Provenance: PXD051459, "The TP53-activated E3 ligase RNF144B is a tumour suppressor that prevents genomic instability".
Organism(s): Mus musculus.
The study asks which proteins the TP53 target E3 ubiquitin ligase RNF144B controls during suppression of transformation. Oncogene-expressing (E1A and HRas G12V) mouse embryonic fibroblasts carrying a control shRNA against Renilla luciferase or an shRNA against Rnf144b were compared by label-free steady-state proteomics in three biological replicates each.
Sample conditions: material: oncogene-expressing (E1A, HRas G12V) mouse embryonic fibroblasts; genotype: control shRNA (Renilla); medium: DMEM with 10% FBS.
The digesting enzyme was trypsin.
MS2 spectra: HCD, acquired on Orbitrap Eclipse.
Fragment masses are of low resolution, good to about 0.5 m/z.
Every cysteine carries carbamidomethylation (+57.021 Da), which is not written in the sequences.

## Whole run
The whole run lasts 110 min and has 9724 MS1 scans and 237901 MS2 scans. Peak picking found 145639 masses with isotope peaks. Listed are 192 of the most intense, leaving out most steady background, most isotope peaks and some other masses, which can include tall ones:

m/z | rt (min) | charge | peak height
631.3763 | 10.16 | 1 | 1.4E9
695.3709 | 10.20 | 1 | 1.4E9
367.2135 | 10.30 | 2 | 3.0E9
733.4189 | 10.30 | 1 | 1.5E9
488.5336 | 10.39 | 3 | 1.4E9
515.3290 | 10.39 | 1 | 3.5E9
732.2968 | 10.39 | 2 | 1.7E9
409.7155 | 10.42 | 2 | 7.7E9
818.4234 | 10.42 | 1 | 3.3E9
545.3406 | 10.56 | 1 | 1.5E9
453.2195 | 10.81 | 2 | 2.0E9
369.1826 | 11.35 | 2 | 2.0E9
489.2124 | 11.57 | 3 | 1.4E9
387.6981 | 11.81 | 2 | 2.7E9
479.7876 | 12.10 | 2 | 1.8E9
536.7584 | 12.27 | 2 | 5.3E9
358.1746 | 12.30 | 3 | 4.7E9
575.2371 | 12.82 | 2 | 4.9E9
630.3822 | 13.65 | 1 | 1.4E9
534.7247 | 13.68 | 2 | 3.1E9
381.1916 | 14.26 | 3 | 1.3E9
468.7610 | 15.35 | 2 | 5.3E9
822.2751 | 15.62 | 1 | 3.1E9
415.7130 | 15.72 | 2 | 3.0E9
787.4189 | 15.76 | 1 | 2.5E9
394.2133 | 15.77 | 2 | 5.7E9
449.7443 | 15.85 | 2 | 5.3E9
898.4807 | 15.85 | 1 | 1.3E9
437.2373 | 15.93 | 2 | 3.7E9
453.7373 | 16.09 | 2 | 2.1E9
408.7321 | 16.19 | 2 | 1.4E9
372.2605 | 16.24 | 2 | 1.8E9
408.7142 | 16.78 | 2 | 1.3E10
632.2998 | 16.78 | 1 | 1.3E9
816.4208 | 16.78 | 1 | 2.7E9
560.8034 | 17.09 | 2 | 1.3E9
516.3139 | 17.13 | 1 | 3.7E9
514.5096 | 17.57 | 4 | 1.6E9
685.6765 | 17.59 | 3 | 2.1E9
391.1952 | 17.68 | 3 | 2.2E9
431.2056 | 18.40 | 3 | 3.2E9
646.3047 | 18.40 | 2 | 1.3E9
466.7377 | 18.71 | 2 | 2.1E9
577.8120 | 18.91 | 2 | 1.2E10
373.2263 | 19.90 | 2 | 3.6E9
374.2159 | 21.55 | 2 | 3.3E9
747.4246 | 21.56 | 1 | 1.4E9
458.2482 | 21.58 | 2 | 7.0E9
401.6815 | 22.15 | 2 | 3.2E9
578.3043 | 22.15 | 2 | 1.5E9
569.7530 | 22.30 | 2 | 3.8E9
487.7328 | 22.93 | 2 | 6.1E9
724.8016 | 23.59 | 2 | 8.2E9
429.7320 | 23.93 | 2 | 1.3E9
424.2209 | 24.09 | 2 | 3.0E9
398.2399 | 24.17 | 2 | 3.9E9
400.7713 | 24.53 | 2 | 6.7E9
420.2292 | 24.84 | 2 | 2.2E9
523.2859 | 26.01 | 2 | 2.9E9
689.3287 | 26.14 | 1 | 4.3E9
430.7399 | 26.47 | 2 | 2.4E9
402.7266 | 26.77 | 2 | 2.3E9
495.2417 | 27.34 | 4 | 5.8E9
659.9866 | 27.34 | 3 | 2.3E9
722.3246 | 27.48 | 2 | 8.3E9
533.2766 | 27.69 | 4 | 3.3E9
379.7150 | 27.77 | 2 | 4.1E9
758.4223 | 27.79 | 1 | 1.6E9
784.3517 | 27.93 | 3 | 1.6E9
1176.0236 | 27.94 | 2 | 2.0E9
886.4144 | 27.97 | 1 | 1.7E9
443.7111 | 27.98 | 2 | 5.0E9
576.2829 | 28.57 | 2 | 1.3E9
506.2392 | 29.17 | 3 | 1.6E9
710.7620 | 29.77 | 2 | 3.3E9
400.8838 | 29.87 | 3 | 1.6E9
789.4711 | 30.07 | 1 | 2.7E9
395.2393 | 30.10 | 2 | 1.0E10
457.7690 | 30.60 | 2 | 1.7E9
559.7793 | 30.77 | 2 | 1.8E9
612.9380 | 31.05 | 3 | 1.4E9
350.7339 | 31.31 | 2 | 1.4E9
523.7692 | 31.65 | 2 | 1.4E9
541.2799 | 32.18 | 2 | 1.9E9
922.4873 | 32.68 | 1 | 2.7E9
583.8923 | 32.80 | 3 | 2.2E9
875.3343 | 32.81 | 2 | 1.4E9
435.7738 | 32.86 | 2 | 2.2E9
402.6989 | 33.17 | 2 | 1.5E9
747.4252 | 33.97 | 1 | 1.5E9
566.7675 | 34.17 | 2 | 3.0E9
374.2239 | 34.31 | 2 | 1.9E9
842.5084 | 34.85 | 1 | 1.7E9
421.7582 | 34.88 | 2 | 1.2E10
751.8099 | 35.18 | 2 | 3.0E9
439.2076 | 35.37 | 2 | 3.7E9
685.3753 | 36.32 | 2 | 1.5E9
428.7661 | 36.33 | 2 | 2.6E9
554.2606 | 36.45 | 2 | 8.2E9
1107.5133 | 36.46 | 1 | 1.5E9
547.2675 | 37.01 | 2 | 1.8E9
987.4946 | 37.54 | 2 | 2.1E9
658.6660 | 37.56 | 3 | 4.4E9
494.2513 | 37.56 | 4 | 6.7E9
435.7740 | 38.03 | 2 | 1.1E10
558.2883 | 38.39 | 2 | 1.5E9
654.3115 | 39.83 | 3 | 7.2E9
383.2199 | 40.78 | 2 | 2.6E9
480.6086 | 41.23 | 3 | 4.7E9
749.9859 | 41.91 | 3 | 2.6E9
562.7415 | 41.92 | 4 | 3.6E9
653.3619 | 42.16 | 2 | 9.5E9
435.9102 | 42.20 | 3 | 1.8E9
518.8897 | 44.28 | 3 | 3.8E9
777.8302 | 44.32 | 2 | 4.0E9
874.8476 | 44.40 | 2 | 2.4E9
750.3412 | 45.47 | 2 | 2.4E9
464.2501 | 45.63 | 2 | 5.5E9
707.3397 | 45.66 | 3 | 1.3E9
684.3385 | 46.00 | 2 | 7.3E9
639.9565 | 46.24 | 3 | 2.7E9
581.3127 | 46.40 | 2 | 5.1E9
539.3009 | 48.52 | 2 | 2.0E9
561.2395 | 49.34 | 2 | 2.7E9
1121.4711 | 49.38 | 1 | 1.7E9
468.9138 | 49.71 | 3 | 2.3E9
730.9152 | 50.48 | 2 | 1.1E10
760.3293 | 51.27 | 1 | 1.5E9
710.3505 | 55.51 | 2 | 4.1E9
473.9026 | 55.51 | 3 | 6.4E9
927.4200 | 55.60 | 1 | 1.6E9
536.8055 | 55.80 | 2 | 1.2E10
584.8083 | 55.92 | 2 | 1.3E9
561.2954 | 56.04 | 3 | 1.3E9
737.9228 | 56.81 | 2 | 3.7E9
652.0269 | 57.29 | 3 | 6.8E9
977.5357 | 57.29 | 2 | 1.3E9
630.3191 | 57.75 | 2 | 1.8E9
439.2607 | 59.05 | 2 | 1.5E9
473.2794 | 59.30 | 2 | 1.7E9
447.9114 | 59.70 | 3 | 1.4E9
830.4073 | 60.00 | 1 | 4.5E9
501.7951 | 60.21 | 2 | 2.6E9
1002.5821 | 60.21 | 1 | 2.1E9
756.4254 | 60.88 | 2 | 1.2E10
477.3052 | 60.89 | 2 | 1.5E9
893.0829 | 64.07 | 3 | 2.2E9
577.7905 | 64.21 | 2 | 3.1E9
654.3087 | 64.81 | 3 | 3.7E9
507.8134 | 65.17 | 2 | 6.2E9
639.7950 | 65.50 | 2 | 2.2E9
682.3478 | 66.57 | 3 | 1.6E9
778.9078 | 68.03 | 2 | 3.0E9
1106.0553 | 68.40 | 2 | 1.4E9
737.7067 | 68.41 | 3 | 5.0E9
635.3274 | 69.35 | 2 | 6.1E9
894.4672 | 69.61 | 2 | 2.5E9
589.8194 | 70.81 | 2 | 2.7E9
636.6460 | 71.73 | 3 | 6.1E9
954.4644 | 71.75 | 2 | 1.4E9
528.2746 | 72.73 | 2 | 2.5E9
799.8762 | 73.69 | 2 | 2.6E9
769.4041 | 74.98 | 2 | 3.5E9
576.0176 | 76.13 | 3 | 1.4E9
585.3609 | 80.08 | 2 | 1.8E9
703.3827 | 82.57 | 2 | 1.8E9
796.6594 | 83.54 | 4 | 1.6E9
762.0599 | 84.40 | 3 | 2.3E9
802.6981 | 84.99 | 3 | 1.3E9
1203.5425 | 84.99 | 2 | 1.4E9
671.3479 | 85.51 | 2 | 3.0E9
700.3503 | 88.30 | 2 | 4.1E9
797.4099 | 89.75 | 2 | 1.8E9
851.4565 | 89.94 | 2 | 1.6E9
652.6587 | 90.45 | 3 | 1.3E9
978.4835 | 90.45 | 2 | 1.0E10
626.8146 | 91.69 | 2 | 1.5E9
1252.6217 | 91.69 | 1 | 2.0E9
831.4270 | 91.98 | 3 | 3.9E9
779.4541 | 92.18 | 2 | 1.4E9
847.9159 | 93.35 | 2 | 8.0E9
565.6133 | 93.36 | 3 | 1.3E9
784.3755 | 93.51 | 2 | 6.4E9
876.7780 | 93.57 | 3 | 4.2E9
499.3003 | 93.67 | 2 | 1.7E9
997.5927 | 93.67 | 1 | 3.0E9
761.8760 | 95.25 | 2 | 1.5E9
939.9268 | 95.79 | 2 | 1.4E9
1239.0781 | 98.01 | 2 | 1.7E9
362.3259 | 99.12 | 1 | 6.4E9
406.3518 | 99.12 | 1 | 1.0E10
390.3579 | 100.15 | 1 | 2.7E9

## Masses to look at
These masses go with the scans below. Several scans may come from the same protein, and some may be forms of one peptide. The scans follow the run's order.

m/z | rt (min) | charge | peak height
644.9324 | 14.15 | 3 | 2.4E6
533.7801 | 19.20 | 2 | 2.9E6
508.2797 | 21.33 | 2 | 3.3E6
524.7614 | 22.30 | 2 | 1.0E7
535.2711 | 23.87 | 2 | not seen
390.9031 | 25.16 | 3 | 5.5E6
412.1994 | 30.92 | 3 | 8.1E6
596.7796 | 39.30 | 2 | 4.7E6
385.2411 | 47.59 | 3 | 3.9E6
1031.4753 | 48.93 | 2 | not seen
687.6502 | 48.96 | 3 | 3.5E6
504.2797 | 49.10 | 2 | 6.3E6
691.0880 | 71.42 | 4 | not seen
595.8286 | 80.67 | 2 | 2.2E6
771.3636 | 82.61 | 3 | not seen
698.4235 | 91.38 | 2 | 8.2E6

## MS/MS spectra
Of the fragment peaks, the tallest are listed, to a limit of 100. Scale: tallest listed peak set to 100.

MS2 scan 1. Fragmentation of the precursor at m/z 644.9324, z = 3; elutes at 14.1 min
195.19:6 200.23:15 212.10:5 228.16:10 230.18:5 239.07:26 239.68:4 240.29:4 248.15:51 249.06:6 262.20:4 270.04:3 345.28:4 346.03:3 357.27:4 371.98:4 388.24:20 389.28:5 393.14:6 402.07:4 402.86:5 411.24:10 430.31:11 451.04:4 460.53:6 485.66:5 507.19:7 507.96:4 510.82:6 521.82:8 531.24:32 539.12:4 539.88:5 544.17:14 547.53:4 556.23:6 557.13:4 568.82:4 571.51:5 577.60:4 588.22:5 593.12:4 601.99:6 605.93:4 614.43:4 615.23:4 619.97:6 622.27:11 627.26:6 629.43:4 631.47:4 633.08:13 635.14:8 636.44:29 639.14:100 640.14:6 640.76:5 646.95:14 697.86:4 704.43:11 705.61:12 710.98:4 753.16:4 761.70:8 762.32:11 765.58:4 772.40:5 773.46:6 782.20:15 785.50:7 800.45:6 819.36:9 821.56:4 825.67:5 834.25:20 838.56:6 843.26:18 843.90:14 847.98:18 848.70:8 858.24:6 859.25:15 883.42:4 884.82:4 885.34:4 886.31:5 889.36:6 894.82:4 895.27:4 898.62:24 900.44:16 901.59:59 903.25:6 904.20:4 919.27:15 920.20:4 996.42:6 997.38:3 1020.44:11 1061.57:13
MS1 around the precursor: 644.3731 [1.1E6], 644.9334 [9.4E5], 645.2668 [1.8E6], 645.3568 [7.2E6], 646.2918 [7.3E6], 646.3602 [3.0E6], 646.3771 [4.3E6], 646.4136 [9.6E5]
Proposed peptides:
* HTGN(+0.98)GATCLTHCDGSDTK [very strong]
From: Protein N-terminal asparagine amidohydrolase (Ntan1, Q64311)
Identified fragments: 239.07 [b2] | 248.15 [y2] | 393.14 [b4-H2O] | 411.24 [b4] | 507.19 [y5] | 539.12 [b6] | 622.27 [y6] | 639.14 [prec-H2O+++] | 697.86 [y12++] | 782.20 [y7] | 819.36 [y15++] | 834.25 [b16-H2O++] | 843.26 [b16++] | 847.98 [y16++] | 898.62 [y17++] | 919.27 [y8] | 920.20 [y8 isotope] | 1020.44 [y9]

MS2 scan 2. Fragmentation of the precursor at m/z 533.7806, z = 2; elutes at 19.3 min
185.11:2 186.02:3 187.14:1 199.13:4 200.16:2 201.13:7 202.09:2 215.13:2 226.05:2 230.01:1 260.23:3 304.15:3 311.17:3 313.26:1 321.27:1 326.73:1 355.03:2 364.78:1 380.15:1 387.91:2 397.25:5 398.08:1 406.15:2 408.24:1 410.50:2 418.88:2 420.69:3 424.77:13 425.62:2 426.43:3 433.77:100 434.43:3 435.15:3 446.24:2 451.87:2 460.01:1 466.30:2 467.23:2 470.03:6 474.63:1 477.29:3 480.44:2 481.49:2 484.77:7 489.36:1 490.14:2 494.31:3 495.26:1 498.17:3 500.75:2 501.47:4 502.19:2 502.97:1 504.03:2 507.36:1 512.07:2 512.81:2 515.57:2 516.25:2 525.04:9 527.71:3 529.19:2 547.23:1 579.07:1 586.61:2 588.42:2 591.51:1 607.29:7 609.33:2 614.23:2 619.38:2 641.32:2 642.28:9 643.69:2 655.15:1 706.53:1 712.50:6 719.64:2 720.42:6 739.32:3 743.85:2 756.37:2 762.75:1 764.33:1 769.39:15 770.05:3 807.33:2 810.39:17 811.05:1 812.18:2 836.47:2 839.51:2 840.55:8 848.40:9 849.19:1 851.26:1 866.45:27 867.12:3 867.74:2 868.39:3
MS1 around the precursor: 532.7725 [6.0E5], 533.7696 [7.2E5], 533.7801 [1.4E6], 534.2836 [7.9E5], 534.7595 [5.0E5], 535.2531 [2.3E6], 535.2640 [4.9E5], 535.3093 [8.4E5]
Proposed peptides:
* SLPGAEDHIK [very strong]
From: Cartilage-associated protein (Crtap, Q9CYD3)
Identified fragments: 201.13 [b2] | 260.23 [y2] | 397.25 [y3] | 398.08 [y3 isotope] | 424.77 [y8-H2O++] | 433.77 [y8++] | 494.31 [y4-H2O] | 525.04 [prec-H2O++] | 641.32 [y5] | 642.28 [a7] | 769.39 [y7] | 848.40 [y8-H2O] | 866.45 [y8]

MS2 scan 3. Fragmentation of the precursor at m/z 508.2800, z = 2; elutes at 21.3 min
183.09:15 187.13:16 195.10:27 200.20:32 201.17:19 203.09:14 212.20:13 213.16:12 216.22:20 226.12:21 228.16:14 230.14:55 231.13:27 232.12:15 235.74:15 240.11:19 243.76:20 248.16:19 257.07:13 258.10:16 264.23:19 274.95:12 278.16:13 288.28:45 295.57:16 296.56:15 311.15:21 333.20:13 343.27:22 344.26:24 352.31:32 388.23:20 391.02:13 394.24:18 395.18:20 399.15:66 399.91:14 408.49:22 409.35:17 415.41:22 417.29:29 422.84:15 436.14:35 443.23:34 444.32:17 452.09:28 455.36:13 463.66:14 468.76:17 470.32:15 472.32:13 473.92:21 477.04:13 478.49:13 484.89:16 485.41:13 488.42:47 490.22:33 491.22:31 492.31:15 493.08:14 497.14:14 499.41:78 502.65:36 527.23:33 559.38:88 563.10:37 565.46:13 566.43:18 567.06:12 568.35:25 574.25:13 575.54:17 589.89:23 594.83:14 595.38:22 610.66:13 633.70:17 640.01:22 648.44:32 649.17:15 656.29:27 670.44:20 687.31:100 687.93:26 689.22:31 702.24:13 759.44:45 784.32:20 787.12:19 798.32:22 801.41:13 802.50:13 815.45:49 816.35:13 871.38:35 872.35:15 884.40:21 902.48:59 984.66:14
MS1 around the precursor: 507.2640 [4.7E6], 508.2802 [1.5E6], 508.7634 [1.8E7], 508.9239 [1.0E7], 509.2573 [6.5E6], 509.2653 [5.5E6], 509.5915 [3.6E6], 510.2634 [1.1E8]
Proposed peptides:
* LSQQAAELR [very strong]
From: Golgin subfamily A member 4 (Golga4, Q91VW5)
Identified fragments: 183.09 [b2-H2O] | 201.17 [b2] | 288.28 [y2] | 311.15 [b3-H2O] | 417.29 [y3] | 470.32 [y4-H2O] | 488.42 [y4] | 499.41 [prec-H2O++] | 559.38 [y5] | 670.44 [y6-NH3] | 687.31 [y6] | 815.45 [y7] | 816.35 [y7 isotope] | 902.48 [y8]

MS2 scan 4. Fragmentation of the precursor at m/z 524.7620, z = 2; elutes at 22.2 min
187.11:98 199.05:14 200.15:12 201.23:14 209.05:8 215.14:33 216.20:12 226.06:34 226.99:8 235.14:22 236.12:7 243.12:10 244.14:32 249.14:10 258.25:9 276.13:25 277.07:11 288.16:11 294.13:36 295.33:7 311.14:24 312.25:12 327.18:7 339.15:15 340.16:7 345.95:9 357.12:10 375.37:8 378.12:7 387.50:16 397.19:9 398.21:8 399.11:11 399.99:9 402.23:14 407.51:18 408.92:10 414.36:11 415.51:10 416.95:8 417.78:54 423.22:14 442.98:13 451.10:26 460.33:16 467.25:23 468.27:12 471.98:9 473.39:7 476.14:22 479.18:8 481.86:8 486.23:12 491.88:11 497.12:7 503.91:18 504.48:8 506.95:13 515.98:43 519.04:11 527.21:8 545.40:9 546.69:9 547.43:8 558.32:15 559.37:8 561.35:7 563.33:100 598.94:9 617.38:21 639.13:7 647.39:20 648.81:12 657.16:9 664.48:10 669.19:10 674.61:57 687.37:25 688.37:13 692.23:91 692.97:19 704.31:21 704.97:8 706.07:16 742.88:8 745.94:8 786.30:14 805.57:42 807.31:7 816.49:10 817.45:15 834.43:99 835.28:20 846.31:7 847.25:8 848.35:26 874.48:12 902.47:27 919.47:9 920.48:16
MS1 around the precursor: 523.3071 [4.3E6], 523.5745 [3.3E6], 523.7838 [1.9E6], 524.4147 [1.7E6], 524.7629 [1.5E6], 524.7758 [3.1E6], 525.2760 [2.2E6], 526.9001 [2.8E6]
Proposed peptides:
* ENIESTVEK [very strong]
From: Cytoskeleton-associated protein 2 (Ckap2, Q3V1H1)
Identified fragments: 226.06 [b2-H2O] | 244.14 [b2] | 276.13 [y2] | 339.15 [b3-H2O] | 357.12 [b3] | 375.37 [y3] | 476.14 [y4] | 486.23 [b4] | 515.98 [prec-H2O++] | 563.33 [y5] | 692.23 [y6] | 805.57 [y7] | 902.47 [b8] | 919.47 [y8]

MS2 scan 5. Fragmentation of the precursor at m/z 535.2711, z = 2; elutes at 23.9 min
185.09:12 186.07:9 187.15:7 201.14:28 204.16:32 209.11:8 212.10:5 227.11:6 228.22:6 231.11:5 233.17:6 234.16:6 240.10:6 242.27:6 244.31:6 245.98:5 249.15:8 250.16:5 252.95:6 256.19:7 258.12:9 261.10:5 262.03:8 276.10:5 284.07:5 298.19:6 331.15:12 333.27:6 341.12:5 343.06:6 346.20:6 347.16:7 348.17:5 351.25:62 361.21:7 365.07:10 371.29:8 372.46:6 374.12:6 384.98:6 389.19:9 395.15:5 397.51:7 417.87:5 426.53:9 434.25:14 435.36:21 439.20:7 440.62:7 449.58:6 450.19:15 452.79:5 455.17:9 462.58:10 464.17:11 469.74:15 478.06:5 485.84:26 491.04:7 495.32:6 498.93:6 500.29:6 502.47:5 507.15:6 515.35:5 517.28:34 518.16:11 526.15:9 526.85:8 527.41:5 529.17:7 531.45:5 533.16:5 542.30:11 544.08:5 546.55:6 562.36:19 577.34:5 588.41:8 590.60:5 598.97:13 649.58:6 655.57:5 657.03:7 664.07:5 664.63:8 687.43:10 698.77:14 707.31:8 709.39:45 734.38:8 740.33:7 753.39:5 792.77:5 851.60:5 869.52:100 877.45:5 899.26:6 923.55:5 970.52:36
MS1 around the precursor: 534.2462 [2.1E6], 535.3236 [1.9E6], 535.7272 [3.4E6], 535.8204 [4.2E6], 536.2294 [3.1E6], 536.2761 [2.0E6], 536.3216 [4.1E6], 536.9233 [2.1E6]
Proposed peptides:
* VTCFQSTVK [very strong]
From: WD repeat-containing protein 41 (Wdr41, Q3UDP0)
Identified fragments: 201.14 [b2] | 228.22 [y2-H2O] | 333.27 [a3] | 347.16 [y3] | 361.21 [b3] | 434.25 [y4] | 435.36 [y7++] | 485.84 [y8++] | 526.15 [prec-H2O++] | 562.36 [y5] | 709.39 [y6] | 869.52 [y7] | 923.55 [b8] | 970.52 [y8]

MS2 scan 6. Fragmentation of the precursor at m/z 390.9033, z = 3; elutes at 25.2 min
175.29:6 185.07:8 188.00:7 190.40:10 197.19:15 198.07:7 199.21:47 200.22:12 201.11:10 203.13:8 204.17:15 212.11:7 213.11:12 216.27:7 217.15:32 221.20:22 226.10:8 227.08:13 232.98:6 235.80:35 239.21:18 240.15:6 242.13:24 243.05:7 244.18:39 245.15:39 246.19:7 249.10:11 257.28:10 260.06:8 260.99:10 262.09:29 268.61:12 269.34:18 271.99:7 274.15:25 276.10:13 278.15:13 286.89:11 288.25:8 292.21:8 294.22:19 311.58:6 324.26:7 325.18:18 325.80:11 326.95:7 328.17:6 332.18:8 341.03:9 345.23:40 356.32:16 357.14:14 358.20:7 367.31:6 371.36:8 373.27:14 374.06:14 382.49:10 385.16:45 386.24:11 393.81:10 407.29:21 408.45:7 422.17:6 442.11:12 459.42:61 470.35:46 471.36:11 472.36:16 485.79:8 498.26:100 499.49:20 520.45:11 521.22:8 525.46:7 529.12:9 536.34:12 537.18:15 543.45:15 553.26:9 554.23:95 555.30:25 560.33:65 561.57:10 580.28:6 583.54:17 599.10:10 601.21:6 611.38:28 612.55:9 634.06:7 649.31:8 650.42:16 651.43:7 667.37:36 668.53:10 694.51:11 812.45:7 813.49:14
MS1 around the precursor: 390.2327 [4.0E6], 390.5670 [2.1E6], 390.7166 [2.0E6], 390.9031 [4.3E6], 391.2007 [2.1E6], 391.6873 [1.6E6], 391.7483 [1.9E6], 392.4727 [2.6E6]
Proposed peptides:
* VREIITNAVR [very strong]
From: Ribonucleoside-diphosphate reductase subunit M2 (Rrm2, P11157)
Identified fragments: 274.15 [y2] | 345.23 [y3] | 393.81 [y7++] | 459.42 [y4] | 498.26 [b4] | 536.34 [y9++] | 560.33 [y5] | 611.38 [b5] | 612.55 [b5 isotope]

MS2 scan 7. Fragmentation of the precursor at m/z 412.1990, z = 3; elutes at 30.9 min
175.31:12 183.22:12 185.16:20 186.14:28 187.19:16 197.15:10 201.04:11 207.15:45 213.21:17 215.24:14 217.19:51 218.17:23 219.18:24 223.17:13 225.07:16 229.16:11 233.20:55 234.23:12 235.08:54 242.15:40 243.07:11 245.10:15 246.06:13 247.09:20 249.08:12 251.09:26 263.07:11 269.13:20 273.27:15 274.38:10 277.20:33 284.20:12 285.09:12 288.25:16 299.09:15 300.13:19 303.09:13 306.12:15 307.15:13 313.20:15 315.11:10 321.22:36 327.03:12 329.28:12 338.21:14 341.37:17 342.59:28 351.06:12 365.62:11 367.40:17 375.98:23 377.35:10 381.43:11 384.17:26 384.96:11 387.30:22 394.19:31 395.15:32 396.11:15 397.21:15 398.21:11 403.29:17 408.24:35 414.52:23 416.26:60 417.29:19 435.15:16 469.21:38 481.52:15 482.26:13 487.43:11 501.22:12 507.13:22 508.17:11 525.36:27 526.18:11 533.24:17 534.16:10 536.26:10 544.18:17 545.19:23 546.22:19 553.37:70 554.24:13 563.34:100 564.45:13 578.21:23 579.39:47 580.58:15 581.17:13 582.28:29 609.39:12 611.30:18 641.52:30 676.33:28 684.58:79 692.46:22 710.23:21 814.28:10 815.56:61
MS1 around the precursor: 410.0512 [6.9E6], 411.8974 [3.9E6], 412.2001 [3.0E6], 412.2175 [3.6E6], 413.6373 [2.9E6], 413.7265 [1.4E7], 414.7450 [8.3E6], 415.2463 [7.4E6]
Proposed peptides:
* GQSFMMHQIR [very strong]
From: Pseudouridylate synthase 1 homolog (Pus1, Q9WU56)
Identified fragments: 186.14 [b2] | 277.20 [y4++] | 288.25 [y2] | 408.24 [y6++] | 416.26 [y3] | 417.29 [y3 isotope] | 525.36 [y8++] | 553.37 [y4] | 554.24 [y4 isotope] | 815.56 [y6]

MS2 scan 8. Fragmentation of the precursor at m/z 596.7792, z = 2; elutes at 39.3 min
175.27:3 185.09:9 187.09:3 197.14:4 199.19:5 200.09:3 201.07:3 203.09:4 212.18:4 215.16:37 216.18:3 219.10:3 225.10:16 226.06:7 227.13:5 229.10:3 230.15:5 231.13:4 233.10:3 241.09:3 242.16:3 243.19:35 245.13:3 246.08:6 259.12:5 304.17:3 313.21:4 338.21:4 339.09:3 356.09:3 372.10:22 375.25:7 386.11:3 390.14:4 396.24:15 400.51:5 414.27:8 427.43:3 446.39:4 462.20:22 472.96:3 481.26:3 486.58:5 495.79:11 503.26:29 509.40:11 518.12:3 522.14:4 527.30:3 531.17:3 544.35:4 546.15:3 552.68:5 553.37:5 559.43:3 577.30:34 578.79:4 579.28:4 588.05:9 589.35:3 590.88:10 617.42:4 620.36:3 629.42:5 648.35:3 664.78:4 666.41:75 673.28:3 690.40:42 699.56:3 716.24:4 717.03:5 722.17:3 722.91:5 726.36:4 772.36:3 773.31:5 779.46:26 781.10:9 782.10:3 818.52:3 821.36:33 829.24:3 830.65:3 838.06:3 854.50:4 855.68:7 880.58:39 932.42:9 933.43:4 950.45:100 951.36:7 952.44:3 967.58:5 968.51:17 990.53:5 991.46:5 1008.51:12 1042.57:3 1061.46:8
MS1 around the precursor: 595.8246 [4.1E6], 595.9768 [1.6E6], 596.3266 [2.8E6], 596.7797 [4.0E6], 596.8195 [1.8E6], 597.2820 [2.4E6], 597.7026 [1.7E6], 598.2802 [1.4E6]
Proposed peptides:
* IEEMLDSAER [very strong]
From: Double-strand break repair protein MRE11 (Mre11, Q61216)
Identified fragments: 175.27 [y1] | 215.16 [a2] | 225.10 [b2-H2O] | 243.19 [b2] | 304.17 [y2] | 372.10 [b3] | 375.25 [y3] | 462.20 [y4] | 503.26 [b4] | 577.30 [y5] | 588.05 [prec-H2O++] | 690.40 [y6] | 821.36 [y7] | 932.42 [y8-H2O] | 950.45 [y8] | 951.36 [y8 isotope] | 1061.46 [y9-H2O]

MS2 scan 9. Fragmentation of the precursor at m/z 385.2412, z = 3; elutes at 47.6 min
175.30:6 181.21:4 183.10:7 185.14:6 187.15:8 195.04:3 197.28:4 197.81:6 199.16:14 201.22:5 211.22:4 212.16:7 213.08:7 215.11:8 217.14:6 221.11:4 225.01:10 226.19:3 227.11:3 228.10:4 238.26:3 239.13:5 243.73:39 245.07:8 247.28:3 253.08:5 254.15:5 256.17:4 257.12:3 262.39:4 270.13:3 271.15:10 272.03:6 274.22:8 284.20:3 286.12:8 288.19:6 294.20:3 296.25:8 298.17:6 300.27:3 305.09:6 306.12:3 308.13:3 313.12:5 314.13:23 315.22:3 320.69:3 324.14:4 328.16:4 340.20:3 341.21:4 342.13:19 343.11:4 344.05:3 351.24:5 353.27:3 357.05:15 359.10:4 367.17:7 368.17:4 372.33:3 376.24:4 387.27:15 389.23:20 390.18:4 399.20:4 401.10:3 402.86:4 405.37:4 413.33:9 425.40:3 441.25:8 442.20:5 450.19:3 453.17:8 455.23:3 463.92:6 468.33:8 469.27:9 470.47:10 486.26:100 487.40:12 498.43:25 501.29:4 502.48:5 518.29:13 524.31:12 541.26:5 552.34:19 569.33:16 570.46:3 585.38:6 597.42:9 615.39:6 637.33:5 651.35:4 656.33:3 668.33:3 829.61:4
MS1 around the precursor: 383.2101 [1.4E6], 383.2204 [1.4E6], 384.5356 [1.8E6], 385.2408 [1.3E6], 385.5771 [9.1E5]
Proposed peptides:
* VKPPFVPTIR [very strong]
From: Serine/threonine-protein kinase N2 (Pkn2, Q8BWW9)
Identified fragments: 228.10 [b2] | 243.73 [y4++] | 271.15 [y2-NH3] | 288.19 [y2] | 389.23 [y3] | 390.18 [y3 isotope] | 468.33 [y4-H2O] | 469.27 [y4-NH3] | 486.26 [y4] | 487.40 [y4 isotope] | 569.33 [b5] | 570.46 [b5 isotope] | 585.38 [y5] | 668.33 [b6]

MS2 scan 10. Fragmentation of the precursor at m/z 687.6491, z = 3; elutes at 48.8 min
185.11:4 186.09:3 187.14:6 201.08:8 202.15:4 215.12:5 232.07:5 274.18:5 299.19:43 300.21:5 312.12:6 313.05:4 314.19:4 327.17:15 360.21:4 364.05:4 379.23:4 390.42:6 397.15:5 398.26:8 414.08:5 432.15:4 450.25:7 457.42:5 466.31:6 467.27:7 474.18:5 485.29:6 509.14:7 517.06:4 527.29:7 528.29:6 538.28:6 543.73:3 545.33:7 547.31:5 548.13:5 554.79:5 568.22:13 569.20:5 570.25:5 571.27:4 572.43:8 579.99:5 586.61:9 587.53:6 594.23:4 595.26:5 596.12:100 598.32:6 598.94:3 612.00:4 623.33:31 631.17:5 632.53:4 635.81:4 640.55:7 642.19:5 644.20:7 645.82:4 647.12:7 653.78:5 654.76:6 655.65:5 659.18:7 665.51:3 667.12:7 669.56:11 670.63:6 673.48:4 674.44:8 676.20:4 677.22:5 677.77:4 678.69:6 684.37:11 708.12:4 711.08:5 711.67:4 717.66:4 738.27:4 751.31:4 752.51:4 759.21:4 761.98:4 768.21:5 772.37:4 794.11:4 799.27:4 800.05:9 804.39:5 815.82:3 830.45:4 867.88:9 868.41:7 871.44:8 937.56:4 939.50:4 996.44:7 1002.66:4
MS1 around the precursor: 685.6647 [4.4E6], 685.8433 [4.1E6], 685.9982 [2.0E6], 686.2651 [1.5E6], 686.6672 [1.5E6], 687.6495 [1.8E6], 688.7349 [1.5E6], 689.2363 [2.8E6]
Proposed peptides:
* YYAELCAPPGNSDPEHLK [very strong]
From: Phosphopentomutase (Pgm2, Q7TSV4)
Identified fragments: 299.19 [a2] | 327.17 [b2] | 398.26 [b3] | 527.29 [b4] | 596.12 [y11++] | 623.33 [y5] | 867.88 [y16++] | 871.44 [b7] | 939.50 [y8]

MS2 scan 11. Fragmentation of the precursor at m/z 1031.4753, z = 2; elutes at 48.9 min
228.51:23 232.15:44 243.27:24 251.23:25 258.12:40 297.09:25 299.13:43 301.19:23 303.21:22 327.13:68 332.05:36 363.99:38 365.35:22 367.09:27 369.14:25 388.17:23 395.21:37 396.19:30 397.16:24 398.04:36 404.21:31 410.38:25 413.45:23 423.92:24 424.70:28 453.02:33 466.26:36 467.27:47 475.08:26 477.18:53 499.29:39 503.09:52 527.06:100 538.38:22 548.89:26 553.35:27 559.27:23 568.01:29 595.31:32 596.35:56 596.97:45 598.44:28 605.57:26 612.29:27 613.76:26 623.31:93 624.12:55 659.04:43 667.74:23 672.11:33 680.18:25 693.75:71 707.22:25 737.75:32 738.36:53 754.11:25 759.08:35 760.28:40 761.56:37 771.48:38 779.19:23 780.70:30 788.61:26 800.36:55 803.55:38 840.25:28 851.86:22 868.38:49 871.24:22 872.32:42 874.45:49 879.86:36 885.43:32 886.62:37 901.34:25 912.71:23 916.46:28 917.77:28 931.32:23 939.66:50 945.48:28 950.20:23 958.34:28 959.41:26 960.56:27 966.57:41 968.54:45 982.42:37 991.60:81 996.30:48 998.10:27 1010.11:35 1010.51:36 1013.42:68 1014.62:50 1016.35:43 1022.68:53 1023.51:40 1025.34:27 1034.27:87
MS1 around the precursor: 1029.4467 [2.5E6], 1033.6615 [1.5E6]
Proposed peptides:
* YYAELCAPPGNSDPEHLK isolated at M+1 [very strong]
From: Phosphopentomutase (Pgm2, Q7TSV4)
Identified fragments: 299.13 [a2] | 327.13 [b2] | 398.04 [b3] | 527.06 [b4] | 612.29 [a5] | 623.31 [y5] | 738.36 [y6] | 800.36 [b6] | 871.24 [b7] | 968.54 [b8] | 996.30 [y9]

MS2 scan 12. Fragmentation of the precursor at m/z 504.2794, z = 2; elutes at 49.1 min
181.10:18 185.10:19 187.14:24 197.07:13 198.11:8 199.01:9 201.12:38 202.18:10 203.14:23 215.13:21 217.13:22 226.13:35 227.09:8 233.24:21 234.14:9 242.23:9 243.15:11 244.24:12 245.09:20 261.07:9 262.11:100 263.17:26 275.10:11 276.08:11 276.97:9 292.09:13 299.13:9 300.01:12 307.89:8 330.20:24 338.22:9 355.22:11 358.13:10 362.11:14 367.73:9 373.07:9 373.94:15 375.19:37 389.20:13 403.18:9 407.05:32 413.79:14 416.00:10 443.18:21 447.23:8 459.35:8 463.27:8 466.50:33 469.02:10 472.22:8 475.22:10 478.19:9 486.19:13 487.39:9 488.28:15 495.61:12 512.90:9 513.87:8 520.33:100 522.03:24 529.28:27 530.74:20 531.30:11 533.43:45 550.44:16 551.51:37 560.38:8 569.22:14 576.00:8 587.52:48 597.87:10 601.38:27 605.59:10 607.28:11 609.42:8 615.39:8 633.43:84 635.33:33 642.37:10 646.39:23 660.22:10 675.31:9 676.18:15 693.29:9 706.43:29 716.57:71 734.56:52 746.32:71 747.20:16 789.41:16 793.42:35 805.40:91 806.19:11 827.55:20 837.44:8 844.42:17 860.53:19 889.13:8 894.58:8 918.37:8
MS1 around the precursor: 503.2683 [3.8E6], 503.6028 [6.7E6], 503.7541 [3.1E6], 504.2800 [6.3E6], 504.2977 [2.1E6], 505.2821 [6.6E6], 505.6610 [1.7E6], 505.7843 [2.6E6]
Proposed peptides:
* YQDLLISR [strong]
From: 2-(3-amino-3-carboxypropyl)histidine synthase subunit 2 (Dph2, Q9CR25)
Identified fragments: 262.11 [y2] | 275.10 [b2-NH3] | 292.09 [b2] | 375.19 [y3] | 389.20 [b3-H2O] | 407.05 [b3] | 488.28 [y4] | 520.33 [b4] | 601.38 [y5] | 633.43 [b5] | 716.57 [y6] | 746.32 [b6] | 747.20 [b6 isotope] | 844.42 [y7]

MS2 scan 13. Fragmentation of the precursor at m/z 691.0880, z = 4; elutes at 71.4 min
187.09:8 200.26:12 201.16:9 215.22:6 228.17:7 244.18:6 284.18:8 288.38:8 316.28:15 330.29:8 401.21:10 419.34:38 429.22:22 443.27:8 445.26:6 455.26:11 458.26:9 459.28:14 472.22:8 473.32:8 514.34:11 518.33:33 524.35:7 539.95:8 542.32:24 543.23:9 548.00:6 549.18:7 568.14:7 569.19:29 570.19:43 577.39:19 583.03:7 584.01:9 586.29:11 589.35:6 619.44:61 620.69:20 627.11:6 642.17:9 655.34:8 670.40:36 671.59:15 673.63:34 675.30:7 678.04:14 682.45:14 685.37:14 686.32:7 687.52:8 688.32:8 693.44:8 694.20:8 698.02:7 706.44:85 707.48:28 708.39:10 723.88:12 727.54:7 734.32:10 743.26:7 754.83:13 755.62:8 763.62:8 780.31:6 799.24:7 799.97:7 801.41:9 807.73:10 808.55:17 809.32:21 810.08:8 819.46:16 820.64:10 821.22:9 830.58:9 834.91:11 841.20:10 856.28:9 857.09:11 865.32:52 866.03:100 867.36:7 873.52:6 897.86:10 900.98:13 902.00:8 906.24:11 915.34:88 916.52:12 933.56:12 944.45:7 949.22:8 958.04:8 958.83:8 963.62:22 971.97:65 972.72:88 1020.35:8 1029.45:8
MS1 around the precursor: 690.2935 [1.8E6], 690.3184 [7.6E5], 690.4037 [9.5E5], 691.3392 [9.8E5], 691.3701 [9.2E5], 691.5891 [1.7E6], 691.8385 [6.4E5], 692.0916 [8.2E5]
Proposed peptides:
* LGLYTNTEHHSMTEDVNLSTVMLR [very strong]
From: Nuclear pore complex protein Nup107 (Nup107, Q8BH74)
Identified fragments: 284.18 [b3] | 288.38 [y2] | 419.34 [y3] | 518.33 [y4] | 584.01 [b10++] | 619.44 [y5] | 706.44 [y6] | 707.48 [y6 isotope] | 754.83 [y13++] | 819.46 [y7] | 820.64 [y7 isotope] | 865.32 [b15++] | 915.34 [b16++] | 933.56 [y8] | 971.97 [b17++] | 1029.45 [b9]

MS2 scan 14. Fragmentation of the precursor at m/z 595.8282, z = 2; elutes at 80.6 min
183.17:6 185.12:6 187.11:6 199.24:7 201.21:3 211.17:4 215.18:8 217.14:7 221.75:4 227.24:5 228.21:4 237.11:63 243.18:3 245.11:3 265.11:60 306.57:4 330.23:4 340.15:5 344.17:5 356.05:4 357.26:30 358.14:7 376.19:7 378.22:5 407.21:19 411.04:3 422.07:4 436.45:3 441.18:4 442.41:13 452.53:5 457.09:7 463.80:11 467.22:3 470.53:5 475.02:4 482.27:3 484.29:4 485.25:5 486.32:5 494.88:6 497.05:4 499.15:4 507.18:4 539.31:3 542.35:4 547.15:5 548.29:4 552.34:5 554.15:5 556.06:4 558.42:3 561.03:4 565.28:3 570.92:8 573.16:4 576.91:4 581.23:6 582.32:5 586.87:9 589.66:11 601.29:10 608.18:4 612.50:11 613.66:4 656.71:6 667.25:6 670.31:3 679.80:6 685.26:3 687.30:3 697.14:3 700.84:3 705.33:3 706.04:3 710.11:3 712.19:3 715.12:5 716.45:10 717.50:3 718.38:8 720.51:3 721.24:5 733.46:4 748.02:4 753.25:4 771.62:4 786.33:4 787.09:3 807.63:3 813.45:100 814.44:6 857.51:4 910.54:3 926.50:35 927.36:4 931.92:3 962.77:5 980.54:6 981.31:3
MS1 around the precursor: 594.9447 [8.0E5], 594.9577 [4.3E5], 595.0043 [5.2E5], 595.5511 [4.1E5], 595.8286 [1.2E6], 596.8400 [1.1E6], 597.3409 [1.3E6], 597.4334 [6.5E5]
Proposed peptides:
* TYLPDMLPIK [very strong]
From: Scavenger receptor class B member 1 (Scarb1, Q61009)
Identified fragments: 237.11 [a2] | 243.18 [y2-NH3] | 265.11 [b2] | 357.26 [y3] | 358.14 [y3 isotope] | 378.22 [b3] | 407.21 [y7++] | 463.80 [y8++] | 586.87 [prec-H2O++] | 601.29 [y5] | 716.45 [y6] | 717.50 [y6 isotope] | 721.24 [b6] | 813.45 [y7] | 814.44 [y7 isotope] | 926.50 [y8] | 927.36 [y8 isotope]

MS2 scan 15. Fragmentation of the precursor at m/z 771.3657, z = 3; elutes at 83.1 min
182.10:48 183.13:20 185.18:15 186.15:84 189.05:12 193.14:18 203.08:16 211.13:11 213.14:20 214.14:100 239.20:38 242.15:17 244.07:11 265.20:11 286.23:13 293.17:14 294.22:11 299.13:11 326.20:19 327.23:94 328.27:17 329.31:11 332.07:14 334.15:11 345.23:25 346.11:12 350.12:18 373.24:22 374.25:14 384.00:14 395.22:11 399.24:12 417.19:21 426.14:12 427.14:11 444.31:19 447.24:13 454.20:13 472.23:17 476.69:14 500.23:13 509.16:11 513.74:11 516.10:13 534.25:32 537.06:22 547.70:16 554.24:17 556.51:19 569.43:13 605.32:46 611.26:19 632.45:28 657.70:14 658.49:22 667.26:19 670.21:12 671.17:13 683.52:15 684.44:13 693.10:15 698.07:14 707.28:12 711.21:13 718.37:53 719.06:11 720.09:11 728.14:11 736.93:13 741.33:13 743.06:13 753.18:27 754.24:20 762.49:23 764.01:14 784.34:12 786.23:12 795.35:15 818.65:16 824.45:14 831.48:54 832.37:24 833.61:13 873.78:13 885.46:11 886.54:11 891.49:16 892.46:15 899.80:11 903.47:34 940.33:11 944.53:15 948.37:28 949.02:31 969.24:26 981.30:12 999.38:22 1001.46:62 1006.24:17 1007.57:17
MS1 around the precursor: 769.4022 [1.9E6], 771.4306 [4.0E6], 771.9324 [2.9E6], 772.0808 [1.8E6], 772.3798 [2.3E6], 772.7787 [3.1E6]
Proposed peptides:
* MGLDPACQVDIICGDHLLER [strong]
From: Polycomb group RING finger protein 6 (Pcgf6, Q99NA9)
Identified fragments: 189.05 [b2] | 417.19 [y3 or b4] | 667.26 [y5] | 784.34 [y13++] | 948.37 [y16++ or b17++] | 999.38 [y8]

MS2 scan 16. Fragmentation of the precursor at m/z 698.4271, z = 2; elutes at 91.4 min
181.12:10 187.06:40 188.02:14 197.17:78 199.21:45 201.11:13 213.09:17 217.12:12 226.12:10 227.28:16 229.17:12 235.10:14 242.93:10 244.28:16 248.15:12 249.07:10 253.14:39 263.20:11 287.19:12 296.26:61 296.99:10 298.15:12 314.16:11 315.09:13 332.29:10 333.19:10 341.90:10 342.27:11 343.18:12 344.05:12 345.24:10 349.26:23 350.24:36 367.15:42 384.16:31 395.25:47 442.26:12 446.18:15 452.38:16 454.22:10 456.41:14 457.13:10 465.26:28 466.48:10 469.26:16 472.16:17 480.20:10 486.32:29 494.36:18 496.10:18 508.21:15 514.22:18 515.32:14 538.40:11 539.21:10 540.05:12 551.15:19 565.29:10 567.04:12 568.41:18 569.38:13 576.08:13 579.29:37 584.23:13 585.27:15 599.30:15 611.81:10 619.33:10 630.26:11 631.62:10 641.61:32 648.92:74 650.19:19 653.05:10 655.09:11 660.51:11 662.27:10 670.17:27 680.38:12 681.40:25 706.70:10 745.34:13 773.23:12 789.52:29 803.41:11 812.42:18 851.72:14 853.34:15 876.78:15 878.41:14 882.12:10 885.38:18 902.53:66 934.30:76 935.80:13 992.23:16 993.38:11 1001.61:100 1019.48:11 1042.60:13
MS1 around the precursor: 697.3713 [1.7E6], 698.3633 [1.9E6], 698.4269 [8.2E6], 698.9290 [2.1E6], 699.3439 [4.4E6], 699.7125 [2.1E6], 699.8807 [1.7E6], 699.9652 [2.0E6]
Proposed peptides:
* VPVVVLEDILATK [very strong]
From: Chromatin assembly factor 1 subunit A (Chaf1a, Q9QWF0)
Identified fragments: 197.17 [b2] | 248.15 [y2] | 296.26 [b3] | 395.25 [b4] | 494.36 [b5] | 648.92 [y12++] | 660.51 [y6] | 789.52 [y7] | 902.53 [y8] | 1001.61 [y9]

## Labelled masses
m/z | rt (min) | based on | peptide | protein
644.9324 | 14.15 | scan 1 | HTGN(+0.98)GATCLTHCDGSDTK | Ntan1
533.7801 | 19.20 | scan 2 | SLPGAEDHIK | Crtap
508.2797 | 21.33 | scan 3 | LSQQAAELR | Golga4
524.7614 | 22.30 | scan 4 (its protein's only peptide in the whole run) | ENIESTVEK | Ckap2 (rests on one peptide)
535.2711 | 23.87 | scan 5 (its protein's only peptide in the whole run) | VTCFQSTVK | Wdr41 (rests on one peptide)
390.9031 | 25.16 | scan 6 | VREIITNAVR | Rrm2
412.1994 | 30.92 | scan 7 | GQSFMMHQIR | Pus1
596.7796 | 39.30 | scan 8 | IEEMLDSAER | Mre11
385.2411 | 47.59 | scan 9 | VKPPFVPTIR | Pkn2
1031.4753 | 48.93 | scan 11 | YYAELCAPPGNSDPEHLK isolated at M+1 | Pgm2
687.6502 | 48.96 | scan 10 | YYAELCAPPGNSDPEHLK | Pgm2
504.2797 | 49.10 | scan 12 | YQDLLISR | Dph2
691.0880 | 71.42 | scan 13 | LGLYTNTEHHSMTEDVNLSTVMLR | Nup107
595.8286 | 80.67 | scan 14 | TYLPDMLPIK | Scarb1
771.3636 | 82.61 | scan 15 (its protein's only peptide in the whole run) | MGLDPACQVDIICGDHLLER | Pcgf6 (rests on one peptide)
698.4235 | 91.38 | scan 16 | VPVVVLEDILATK | Chaf1a